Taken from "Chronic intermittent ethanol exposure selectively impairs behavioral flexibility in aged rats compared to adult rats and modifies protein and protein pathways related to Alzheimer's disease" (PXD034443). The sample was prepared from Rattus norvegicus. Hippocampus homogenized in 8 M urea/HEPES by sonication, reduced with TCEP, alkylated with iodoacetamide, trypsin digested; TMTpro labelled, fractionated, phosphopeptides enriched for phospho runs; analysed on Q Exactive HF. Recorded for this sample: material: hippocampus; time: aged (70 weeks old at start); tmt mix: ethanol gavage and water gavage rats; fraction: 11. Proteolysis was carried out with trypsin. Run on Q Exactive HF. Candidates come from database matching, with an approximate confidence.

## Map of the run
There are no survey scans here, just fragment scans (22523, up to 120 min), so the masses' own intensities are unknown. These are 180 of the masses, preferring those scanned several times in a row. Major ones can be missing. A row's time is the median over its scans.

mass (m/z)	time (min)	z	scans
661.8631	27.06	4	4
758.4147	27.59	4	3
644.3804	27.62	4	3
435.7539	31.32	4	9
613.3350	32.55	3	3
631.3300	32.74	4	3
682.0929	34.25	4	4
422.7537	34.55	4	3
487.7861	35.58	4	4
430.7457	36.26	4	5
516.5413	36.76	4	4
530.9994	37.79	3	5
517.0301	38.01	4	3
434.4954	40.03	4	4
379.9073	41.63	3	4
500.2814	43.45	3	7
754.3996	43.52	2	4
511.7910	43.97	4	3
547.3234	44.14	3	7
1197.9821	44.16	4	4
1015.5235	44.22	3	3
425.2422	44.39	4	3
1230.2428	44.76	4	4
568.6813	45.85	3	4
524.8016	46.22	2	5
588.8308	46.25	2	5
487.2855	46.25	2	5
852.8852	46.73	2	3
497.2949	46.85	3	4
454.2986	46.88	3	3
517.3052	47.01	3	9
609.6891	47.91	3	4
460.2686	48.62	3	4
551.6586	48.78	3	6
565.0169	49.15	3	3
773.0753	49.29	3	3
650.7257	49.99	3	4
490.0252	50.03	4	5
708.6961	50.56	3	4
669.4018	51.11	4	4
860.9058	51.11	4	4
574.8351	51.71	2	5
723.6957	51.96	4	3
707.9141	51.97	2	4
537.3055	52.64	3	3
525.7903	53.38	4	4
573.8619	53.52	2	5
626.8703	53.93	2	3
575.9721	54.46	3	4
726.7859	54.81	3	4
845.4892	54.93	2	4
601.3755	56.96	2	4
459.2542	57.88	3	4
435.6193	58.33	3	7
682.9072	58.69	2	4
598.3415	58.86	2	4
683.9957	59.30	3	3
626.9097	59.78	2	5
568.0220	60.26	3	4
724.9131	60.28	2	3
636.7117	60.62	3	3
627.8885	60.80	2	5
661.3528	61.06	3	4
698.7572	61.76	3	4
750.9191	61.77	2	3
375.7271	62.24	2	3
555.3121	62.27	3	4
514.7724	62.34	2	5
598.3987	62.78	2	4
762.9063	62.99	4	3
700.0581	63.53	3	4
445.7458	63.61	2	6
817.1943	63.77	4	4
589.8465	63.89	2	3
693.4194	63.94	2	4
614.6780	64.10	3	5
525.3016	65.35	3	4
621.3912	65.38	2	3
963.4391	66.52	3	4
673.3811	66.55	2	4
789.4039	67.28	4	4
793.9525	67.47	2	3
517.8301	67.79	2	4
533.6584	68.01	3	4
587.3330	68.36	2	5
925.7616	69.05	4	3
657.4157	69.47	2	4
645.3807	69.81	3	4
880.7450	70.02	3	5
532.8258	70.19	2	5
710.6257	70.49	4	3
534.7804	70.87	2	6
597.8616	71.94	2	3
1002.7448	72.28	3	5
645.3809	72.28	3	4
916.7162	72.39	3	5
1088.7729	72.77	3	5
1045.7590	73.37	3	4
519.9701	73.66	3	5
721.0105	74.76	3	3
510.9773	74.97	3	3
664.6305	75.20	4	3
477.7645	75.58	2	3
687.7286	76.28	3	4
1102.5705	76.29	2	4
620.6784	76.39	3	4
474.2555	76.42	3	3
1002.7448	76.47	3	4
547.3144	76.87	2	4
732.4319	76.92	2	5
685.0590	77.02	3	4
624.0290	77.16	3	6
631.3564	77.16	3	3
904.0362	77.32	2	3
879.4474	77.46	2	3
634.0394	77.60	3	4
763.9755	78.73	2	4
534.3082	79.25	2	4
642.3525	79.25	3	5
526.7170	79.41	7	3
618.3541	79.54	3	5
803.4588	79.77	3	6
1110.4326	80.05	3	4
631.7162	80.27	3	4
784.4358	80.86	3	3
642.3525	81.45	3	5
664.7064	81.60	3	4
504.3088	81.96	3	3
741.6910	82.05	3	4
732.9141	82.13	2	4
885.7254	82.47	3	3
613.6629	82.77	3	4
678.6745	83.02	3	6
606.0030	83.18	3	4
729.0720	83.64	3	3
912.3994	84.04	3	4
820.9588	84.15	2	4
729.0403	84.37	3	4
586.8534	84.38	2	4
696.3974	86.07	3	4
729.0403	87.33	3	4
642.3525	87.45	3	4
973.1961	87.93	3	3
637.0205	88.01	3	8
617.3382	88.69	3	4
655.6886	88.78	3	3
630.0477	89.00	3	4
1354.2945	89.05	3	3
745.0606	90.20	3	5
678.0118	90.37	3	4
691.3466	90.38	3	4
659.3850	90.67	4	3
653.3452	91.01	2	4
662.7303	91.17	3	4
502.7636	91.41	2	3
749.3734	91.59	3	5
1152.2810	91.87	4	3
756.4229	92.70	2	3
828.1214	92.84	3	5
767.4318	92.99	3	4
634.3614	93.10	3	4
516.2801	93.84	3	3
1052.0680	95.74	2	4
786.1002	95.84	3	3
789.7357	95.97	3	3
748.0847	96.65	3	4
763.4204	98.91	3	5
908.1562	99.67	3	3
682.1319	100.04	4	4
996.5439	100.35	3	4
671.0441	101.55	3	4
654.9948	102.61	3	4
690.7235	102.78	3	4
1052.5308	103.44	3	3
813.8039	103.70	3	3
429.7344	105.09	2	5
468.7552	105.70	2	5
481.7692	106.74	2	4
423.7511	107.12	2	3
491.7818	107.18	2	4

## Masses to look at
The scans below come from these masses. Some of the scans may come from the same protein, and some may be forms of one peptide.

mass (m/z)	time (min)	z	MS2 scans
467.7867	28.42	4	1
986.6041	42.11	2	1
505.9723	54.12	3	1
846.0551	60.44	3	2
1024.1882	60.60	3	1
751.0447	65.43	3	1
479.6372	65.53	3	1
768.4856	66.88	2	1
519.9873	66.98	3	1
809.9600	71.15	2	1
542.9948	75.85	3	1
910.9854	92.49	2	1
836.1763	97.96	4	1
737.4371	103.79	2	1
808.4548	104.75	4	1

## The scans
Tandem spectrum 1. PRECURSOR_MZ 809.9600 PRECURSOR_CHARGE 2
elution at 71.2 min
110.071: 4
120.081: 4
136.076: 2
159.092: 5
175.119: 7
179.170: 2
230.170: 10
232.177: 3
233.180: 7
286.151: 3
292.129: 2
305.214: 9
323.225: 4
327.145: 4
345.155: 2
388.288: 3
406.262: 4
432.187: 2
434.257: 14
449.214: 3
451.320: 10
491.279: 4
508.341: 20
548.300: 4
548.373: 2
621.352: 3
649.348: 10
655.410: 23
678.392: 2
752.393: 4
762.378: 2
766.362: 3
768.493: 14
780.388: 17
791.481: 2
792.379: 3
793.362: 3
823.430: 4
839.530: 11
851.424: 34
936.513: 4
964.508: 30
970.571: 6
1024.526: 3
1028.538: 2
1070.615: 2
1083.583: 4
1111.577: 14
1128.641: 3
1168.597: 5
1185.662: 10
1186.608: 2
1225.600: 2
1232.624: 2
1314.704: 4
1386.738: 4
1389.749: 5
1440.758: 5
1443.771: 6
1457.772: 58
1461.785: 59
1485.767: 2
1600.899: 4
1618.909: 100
Possible peptides: {"[+304.2071]-EGGTMALFGK[+304.2071]": "very high"}
Protein: Neural cell adhesion molecule L1 (L1cam, Q05695)
Marked peaks:
mz,ion
1618.909,precursor
851.424,b6
964.508,b7
655.410,y3
508.341,y2
780.388,b5
1111.577,b8
768.493,y4
434.257,b1
839.530,y5
649.348,b4
451.320,y1
1185.662,y9
305.214,whole tag
970.571,y6
1168.597,b9
752.393,a5
936.513,a7
823.430,a6
548.300,b3
1083.583,a8
491.279,b2
406.262,a1
120.081,imm. F
1128.641,y8
621.352,a4
762.378,b5-H2O

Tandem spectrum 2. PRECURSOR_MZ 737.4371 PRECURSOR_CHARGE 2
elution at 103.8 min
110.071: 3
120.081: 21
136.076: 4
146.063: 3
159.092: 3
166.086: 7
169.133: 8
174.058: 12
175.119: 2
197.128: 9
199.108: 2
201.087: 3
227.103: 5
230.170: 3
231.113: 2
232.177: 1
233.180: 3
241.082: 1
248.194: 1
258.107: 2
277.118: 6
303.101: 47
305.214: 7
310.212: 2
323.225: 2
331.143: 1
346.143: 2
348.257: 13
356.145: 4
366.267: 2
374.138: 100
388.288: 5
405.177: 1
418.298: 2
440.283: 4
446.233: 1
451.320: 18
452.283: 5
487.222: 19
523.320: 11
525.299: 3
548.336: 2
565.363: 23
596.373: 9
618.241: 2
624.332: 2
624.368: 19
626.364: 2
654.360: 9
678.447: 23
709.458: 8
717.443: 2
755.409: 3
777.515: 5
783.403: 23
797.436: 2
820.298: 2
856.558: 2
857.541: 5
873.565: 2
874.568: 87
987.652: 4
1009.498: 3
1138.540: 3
Possible peptides: {"[+42.0106]-MEALIPVINK[+304.2071]": "very high"}
Protein: Dynamin-1-like protein (Dnm1l, O35303)
Marked peaks:
mz,ion
374.138,b3
874.568,y5
303.101,b2
678.447,y3
565.363,y2
487.222,b4
451.320,y1
174.058,b1
197.128,internal PV
169.133,internal PV-CO
305.214,whole tag
777.515,y4
857.541,y5-NH3
987.652,y6
201.087,internal EA
146.063,a1
346.143,a3
548.336,y2-NH3
310.212,internal IPV

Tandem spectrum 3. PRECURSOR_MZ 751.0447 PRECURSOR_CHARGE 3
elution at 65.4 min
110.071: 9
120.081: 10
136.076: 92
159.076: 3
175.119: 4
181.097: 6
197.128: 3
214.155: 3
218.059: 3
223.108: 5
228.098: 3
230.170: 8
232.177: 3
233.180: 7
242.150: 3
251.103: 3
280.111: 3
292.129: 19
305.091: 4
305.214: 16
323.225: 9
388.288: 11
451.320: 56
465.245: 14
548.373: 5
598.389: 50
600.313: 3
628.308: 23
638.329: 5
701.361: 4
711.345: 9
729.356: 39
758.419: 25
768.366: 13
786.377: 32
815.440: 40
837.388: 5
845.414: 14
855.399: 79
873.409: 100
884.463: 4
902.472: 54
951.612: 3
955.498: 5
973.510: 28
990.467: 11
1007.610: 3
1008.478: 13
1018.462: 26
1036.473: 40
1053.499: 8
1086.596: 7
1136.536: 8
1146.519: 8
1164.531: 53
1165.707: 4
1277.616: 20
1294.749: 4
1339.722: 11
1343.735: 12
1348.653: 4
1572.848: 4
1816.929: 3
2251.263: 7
Possible peptides: {"[+304.2071]-C[+57.0215]YTGSYQLASGC[+57.0215]FK[+304.2071] as its M+1 isotope": "very high"}
Protein: FRY microtubule binding protein (Fry, A0A096MKB4)
Marked peaks:
mz,ion
873.409,b5
136.076,imm. Y
855.399,b5-H2O
451.320,y1
902.472,y5
1164.531,b7
598.389,y2
815.440,y4
1036.473,b6
729.356,b3
786.377,b4
973.510,y6
1018.462,b6-H2O
758.419,y3
628.308,b2
1277.616,b8
292.129,internal YQ
305.214,whole tag
465.245,b1
845.414,a5
768.366,b4-H2O
1008.478,a6
120.081,imm. F
711.345,b3-H2O
1146.519,b7-H2O
1136.536,a7
1086.596,y7
223.108,internal SY-CO
955.498,y6-H2O
701.361,a3
305.091,internal SGC[+57.0215]
1348.653,b9
884.463,y5-H2O
600.313,a2
242.150,internal QL
159.076,internal TG
214.155,internal QL-CO
251.103,internal SY
218.059,internal GC[+57.0215]

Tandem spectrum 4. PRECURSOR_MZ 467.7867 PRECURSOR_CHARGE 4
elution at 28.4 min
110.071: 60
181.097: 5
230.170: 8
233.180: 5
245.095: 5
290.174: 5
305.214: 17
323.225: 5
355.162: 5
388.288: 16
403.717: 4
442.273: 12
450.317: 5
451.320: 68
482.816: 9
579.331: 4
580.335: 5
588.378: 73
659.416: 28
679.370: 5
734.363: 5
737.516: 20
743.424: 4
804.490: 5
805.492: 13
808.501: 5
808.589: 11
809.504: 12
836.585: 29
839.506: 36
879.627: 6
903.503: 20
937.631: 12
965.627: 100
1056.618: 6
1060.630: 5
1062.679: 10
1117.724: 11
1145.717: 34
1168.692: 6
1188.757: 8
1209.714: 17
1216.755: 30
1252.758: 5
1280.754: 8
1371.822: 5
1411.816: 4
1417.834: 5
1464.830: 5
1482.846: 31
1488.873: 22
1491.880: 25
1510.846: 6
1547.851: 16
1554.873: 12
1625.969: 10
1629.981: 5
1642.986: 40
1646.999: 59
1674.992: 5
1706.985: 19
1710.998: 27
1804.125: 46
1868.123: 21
Possible peptides: {"[+304.2071]-K[+304.2071]VEPM[+15.9949]AHK[+304.2071]": "very high"}
Protein: Erythrocyte membrane protein band 4.1-like 2 (Epb41l2, A0A0G2K162)
Marked peaks:
mz,ion
965.627,b3
588.378,y2
451.320,y1
110.071,imm. H
839.506,y5-CH4SO
1145.717,b5-CH4SO
1216.755,b6-CH4SO
836.585,b2
659.416,y3
1868.123,precursor
903.503,y5
737.516,b1
1209.714,b5
305.214,whole tag
937.631,a3
808.589,a2
1062.679,b4
1280.754,b6
1252.758,a6
245.095,internal PM[+15.9949]

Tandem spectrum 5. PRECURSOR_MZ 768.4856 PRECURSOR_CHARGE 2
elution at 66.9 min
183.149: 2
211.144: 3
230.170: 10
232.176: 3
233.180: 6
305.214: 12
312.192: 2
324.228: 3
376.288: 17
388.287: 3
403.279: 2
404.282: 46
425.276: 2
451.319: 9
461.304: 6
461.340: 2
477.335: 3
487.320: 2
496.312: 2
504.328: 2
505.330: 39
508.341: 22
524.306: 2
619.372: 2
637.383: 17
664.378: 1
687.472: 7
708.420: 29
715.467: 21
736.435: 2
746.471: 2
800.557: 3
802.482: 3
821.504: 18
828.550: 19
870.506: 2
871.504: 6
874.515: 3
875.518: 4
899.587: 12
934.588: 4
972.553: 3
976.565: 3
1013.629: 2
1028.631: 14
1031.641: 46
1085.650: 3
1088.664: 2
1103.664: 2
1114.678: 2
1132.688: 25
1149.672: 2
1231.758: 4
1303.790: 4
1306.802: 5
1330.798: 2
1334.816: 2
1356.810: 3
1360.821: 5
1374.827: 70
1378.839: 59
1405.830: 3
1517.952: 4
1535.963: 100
Possible peptides: {"[+304.2071]-VTPLLAEGK[+304.2071]": "very high"}
Protein: Erythrocyte membrane protein band 4.1-like 2 (Epb41l2, A0A0G2K162)
Marked peaks:
mz,ion
1535.963,precursor
1031.641,y7
404.282,b1
505.330,b2
708.420,y4
1132.688,y8
508.341,y2
715.467,b4
828.550,b5
821.504,y5
376.288,a1
637.383,y3
1028.631,b7
305.214,whole tag
899.587,b6
451.319,y1
687.472,a4
934.588,y6
800.557,a5
1085.650,b8
477.335,a2
211.144,internal PL
324.228,internal PLL
1114.678,y8-H2O
487.320,b2-H2O
312.192,internal TPL
1013.629,y7-H2O
524.306,internal PLLAE
183.149,internal PL-CO
425.276,internal TPLL
619.372,y3-H2O

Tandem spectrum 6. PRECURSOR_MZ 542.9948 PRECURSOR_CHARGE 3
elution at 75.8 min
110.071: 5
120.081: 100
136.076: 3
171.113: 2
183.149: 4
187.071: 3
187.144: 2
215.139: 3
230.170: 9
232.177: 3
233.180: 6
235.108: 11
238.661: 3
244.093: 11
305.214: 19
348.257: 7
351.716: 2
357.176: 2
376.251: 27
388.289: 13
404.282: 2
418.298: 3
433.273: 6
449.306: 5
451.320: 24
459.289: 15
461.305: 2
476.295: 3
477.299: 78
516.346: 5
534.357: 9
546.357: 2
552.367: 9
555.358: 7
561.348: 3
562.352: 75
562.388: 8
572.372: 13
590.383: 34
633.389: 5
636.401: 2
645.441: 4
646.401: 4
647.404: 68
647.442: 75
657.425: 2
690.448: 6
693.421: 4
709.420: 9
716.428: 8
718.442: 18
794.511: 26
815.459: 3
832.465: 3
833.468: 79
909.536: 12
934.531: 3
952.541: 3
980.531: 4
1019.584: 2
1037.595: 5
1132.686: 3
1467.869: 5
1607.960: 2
Possible peptides: none found

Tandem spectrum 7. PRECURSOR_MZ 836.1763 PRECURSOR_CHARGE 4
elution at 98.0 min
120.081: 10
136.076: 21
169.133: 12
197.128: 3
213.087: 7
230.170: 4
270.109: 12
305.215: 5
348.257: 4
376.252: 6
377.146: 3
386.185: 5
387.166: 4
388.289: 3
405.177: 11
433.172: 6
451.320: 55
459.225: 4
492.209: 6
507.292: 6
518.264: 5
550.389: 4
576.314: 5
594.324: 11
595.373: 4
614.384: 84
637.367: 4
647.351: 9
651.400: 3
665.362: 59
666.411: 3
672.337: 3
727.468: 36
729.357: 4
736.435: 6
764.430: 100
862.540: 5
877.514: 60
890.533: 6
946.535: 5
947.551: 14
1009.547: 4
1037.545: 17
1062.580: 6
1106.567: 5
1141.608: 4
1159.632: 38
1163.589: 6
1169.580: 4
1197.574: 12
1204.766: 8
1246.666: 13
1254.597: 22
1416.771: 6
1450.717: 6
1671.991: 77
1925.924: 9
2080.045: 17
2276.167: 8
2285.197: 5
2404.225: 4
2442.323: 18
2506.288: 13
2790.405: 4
Possible peptides: {"[+304.2071]-AMSAVLC[+57.0215]C[+57.0215]GPVFDNVGLSPDGYLYK[+304.2071]": "very high"}
Protein: FRY microtubule binding protein (Fry, A0A096MKB4)
Marked peaks:
mz,ion
764.430,b5
614.384,y2
877.514,b6
665.362,b4
451.320,y1
1159.632,y7
727.468,y3
1254.597,b9
136.076,imm. Y
1037.545,b7
947.551,y5
1246.666,y8
270.109,internal PDG
1197.574,b8
169.133,internal PV-CO
594.324,b3
120.081,imm. F
1925.924,b15
647.351,b4-H2O
213.087,internal PD
1416.771,y10
376.252,b1
433.172,internal PDGY
1450.717,b11
507.292,b2
736.435,a5
890.533,y4
1062.580,y6
576.314,b3-H2O
305.215,whole tag
348.257,a1
459.225,internal PVFD
1009.547,a7
1169.580,a8
637.367,a4
377.146,internal FDN
197.128,internal PV
672.337,internal PVFDNV

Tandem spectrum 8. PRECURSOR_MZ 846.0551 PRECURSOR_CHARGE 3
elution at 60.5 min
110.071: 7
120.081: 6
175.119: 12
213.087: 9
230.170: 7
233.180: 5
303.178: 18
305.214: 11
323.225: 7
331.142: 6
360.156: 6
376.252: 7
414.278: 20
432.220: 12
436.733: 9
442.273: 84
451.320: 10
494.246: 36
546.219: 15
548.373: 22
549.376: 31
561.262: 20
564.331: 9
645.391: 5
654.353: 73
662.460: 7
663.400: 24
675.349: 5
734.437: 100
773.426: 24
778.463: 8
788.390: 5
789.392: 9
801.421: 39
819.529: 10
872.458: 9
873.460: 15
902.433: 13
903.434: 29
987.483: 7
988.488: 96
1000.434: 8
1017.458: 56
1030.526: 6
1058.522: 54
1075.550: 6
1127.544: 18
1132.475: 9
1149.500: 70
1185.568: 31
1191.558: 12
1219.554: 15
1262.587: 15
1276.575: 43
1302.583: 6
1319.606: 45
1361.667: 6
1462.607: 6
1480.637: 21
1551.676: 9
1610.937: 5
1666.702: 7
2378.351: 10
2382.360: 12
Possible peptides: {"[+304.2071]-HPDFADAC[+57.0215]GLMN[+0.9840]NNIEEQR": "high"}
Protein: Dynamin-1-like protein (Dnm1l, O35303)
Marked peaks:
mz,ion
442.273,b1
654.353,b3
1017.458,y8
1058.522,b7
801.421,b4
494.246,b6^2+
773.426,a4
414.278,a1
561.262,y4
303.178,y2
546.219,internal PDFAD
902.433,y7
432.220,y3
175.119,y1
305.214,whole tag
872.458,b5
436.733,b5^2+
1000.434,y8-NH3
110.071,imm. H
987.483,b6
120.081,imm. F
360.156,internal PDF
1030.526,a7
331.142,internal C[+57.0215]GL
788.390,y6

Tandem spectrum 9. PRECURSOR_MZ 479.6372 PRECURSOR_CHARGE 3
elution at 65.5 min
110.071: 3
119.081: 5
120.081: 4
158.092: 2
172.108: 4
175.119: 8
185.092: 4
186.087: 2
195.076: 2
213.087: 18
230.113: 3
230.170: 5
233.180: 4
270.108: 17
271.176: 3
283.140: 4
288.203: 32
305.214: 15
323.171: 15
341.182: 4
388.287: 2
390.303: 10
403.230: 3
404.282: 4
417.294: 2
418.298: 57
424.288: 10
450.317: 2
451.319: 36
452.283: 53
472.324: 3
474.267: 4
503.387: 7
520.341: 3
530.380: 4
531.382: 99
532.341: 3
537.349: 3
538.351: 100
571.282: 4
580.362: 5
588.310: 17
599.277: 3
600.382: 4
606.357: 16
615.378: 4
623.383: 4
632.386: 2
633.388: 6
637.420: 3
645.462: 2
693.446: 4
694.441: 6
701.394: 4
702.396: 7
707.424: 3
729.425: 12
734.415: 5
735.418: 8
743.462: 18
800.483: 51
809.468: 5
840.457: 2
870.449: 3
Possible peptides: {"[+304.2071]-LLPDGVSK[+304.2071]": "very high"}
Protein: FRY microtubule binding protein (Fry, A0A096MKB4)
Marked peaks:
mz,ion
538.351,y2
531.382,b2
418.298,b1
800.483,b5
451.319,y1
743.462,b4
213.087,internal PD
270.108,internal PDG
305.214,whole tag
390.303,a1
503.387,a2
694.441,y4
809.468,y5
185.092,internal PD-CO
520.341,y2-H2O
637.420,y3

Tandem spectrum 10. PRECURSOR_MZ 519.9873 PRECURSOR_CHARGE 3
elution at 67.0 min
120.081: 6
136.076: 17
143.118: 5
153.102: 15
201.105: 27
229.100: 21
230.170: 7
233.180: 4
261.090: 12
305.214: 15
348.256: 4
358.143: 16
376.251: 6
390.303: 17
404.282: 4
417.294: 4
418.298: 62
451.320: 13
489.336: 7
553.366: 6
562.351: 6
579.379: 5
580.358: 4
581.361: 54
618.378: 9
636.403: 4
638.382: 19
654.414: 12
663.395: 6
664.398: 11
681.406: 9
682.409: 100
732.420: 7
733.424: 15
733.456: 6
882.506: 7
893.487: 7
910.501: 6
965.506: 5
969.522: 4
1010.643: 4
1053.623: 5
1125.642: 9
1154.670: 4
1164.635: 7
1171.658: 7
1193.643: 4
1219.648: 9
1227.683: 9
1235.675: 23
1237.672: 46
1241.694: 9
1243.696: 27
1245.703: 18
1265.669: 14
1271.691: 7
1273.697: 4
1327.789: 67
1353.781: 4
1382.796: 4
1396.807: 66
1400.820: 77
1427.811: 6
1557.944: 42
Possible peptides: none found

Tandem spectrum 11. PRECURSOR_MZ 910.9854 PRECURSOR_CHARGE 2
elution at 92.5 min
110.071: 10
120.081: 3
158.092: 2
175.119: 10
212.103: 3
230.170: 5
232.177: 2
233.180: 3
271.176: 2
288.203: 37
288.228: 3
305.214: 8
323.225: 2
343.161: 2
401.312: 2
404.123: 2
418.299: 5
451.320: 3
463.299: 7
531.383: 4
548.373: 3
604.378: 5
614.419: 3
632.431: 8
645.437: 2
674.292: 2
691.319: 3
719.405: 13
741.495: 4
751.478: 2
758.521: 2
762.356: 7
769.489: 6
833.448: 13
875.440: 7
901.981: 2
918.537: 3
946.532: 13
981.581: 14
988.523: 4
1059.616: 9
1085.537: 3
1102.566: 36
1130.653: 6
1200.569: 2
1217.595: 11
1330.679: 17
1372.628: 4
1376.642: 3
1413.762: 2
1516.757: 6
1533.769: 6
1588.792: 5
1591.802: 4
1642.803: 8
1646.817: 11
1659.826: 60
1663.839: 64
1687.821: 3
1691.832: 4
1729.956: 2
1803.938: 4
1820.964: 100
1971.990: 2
Possible peptides: {"[+304.2071]-WLDNILAC[+57.0215]QDLR": "very high"}
Protein: FRY microtubule binding protein (Fry, A0A096MKB4)
Marked peaks:
mz,ion
1820.964,precursor
288.203,y2
1102.566,y9
1330.679,y11
833.448,b4
719.405,b3
946.532,b5
1217.595,y10
175.119,y1
1059.616,b6
305.214,whole tag
875.440,y7
463.299,a1
762.356,y6
1130.653,b7
1533.769,b10
604.378,b2
988.523,y8
691.319,y5
918.537,a5
1085.537,y9-NH3
404.123,internal C[+57.0215]QD
674.292,y5-NH3
271.176,y2-NH3
901.981,precursor-H2O^2+
158.092,y1-NH3
1200.569,y10-NH3
343.161,internal LDN

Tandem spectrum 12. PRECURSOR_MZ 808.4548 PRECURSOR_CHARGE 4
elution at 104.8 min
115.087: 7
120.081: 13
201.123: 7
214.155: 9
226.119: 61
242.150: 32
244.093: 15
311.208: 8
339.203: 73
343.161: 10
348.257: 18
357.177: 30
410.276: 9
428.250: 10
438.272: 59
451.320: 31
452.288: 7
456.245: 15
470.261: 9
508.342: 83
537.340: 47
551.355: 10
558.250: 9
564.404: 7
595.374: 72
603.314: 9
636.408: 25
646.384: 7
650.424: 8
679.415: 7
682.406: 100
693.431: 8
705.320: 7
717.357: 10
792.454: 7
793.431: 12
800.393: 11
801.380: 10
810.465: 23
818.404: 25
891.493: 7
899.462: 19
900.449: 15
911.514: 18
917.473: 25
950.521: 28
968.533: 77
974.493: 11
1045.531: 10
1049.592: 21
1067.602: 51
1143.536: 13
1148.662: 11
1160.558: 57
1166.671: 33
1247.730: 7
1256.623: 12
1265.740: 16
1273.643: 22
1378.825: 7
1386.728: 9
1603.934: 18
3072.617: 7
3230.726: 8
Possible peptides: {"LQDVFNTVGADIIQLPQIVVVGTQSSGK[+304.2071]": "very high"}
Protein: Dynamin-1-like protein (Dnm1l, O35303)
Marked peaks:
mz,ion
682.406,y4
508.342,y2
968.533,y7
339.203,internal QLP
595.374,y3
226.119,internal PQ
438.272,internal PQIV
1160.558,b11
1067.602,y8
537.340,internal PQIVV
1166.671,y9
242.150,b2
451.320,y1
357.177,b3
950.521,y7-H2O
818.404,b7
917.473,b8
636.408,internal PQIVVV
810.465,y5
1273.643,b12
1049.592,y8-H2O
899.462,b8-H2O
911.514,y6
1603.934,y13
1265.740,y10
900.449,b8-NH3
244.093,internal QD
456.245,b4
1143.536,b11-NH3
120.081,imm. F
793.431,y5-NH3
1256.623,b12-NH3
1148.662,y9-H2O
974.493,b9
800.393,b7-H2O
1045.531,b10
343.161,internal QDV
801.380,b7-NH3
717.357,b6
428.250,a4
1386.728,b13
214.155,a2
603.314,b5
470.261,internal DIIQ
1247.730,y10-H2O
792.454,y5-H2O
1378.825,y11
452.288,internal IQLP
201.123,internal TV

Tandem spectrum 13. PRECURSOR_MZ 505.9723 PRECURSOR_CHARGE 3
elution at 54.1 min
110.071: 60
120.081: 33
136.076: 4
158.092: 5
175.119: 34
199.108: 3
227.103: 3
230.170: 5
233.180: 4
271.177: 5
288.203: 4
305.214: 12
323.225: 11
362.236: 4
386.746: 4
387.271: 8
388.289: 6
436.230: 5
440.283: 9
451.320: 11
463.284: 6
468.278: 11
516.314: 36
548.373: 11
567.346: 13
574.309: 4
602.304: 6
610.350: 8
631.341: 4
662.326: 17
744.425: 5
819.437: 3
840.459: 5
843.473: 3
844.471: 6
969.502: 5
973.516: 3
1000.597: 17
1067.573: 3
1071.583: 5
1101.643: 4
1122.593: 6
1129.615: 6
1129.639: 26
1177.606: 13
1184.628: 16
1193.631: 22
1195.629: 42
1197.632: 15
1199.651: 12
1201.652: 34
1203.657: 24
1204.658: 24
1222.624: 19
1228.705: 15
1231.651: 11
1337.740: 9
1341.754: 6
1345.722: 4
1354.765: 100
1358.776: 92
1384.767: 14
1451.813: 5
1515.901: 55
Possible peptides: none found

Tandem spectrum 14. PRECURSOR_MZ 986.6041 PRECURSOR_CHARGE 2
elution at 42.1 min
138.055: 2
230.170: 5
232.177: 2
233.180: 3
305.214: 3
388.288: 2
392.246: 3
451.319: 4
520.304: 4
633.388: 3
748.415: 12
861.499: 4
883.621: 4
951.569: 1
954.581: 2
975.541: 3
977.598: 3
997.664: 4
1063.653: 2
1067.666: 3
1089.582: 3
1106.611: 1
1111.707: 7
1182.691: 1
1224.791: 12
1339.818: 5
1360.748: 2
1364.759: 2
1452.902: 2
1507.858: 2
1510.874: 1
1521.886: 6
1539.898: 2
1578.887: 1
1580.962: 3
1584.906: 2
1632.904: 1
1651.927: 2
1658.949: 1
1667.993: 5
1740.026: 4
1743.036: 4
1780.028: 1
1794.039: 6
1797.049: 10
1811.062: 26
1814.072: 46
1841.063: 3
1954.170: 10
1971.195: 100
Possible peptides: {"[+304.2071]-SQLDINNK[+304.2071]K[+304.2071]": "very high"}
Protein: Dynamin-1-like protein (Dnm1l, O35303)
Marked peaks:
mz,ion
748.415,b4
1224.791,y5
1111.707,y4
1521.886,b8
1339.818,y6
451.319,y1
997.664,y3
883.621,y2
520.304,b2
861.499,b5
305.214,whole tag
977.598,precursor-H2O^2+
392.246,b1
975.541,b6
633.388,b3
1089.582,b7
1580.962,y8
1452.902,y7

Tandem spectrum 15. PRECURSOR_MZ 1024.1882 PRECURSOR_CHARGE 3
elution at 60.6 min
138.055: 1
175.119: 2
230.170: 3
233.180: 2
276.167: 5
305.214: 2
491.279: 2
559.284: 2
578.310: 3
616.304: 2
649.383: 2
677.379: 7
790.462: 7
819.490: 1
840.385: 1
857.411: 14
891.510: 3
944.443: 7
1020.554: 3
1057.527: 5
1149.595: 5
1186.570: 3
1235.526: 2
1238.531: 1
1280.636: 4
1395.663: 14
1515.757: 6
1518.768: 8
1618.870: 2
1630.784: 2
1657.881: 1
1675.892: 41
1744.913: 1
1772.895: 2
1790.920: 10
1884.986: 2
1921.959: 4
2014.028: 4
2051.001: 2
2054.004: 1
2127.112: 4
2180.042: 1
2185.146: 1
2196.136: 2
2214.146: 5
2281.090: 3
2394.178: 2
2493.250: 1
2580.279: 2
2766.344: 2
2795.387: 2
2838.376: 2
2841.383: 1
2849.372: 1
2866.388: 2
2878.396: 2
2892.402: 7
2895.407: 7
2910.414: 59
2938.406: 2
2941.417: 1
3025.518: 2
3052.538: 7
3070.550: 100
Possible peptides: {"[+304.2071]-GESVITEEMN[+0.9840]GK[+304.2071]ELSPGSGPGETR": "very high"}
Protein: Erythrocyte membrane protein band 4.1-like 2 (Epb41l2, A0A0G2K162)
Marked peaks:
mz,ion
3070.550,precursor
1675.892,y14
857.411,y9
1395.663,b10
1790.920,y15
790.462,b5
944.443,y10
677.379,b4
1057.527,y11
1149.595,b8
2214.146,b15
276.167,y2
2014.028,b13
1280.636,b9
2127.112,b14
1921.959,y16
1186.570,y12
1020.554,b7
2281.090,y19
891.510,b6
578.310,b3
491.279,b2
616.304,y6
2394.178,y20
175.119,y1
1618.870,y13
1884.986,b12
2196.136,b15-H2O
2580.279,y22
305.214,whole tag
2051.001,y17
559.284,y5
1772.895,y15-H2O
2795.387,b22
649.383,a4
840.385,y9-NH3
2180.042,y18
2493.250,y21
1657.881,y14-H2O

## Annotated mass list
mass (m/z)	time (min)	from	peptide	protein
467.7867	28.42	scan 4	[+304.2071]-K[+304.2071]VEPM[+15.9949]AHK[+304.2071]	Epb41l2
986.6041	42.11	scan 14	[+304.2071]-SQLDINNK[+304.2071]K[+304.2071]	Dnm1l
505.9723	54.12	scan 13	unassigned	-
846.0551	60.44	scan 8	[+304.2071]-HPDFADAC[+57.0215]GLMN[+0.9840]NNIEEQR	Dnm1l
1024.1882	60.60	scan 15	[+304.2071]-GESVITEEMN[+0.9840]GK[+304.2071]ELSPGSGPGETR	Epb41l2
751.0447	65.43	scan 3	[+304.2071]-C[+57.0215]YTGSYQLASGC[+57.0215]FK[+304.2071] as its M+1 isotope	Fry
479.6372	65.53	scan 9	[+304.2071]-LLPDGVSK[+304.2071]	Fry
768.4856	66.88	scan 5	[+304.2071]-VTPLLAEGK[+304.2071]	Epb41l2
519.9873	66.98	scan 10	unassigned	-
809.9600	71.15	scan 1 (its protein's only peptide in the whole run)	[+304.2071]-EGGTMALFGK[+304.2071]	L1cam (rests on one peptide)
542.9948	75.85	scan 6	unassigned	-
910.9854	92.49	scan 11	[+304.2071]-WLDNILAC[+57.0215]QDLR	Fry
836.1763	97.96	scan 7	[+304.2071]-AMSAVLC[+57.0215]C[+57.0215]GPVFDNVGLSPDGYLYK[+304.2071]	Fry
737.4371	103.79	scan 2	[+42.0106]-MEALIPVINK[+304.2071]	Dnm1l
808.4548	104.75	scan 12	LQDVFNTVGADIIQLPQIVVVGTQSSGK[+304.2071]	Dnm1l

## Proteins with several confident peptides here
- Scans 2, 8, 12 and 14: 4 peptides of Dynamin-1-like protein (Dnm1l, O35303). These scans cover residues 1-38, 261-269 and 511-529 of its 755 residues.
- Scans 3, 7, 9 and 11: 4 peptides of FRY microtubule binding protein (Fry, A0A096MKB4). These scans cover residues 660-667, 1205-1241 and 1271-1284 of its 3056 residues.
- Scans 4, 5 and 15: 3 peptides of Erythrocyte membrane protein band 4.1-like 2 (Epb41l2, A0A0G2K162). These scans cover residues 595-603 and 745-776 of its 1048 residues.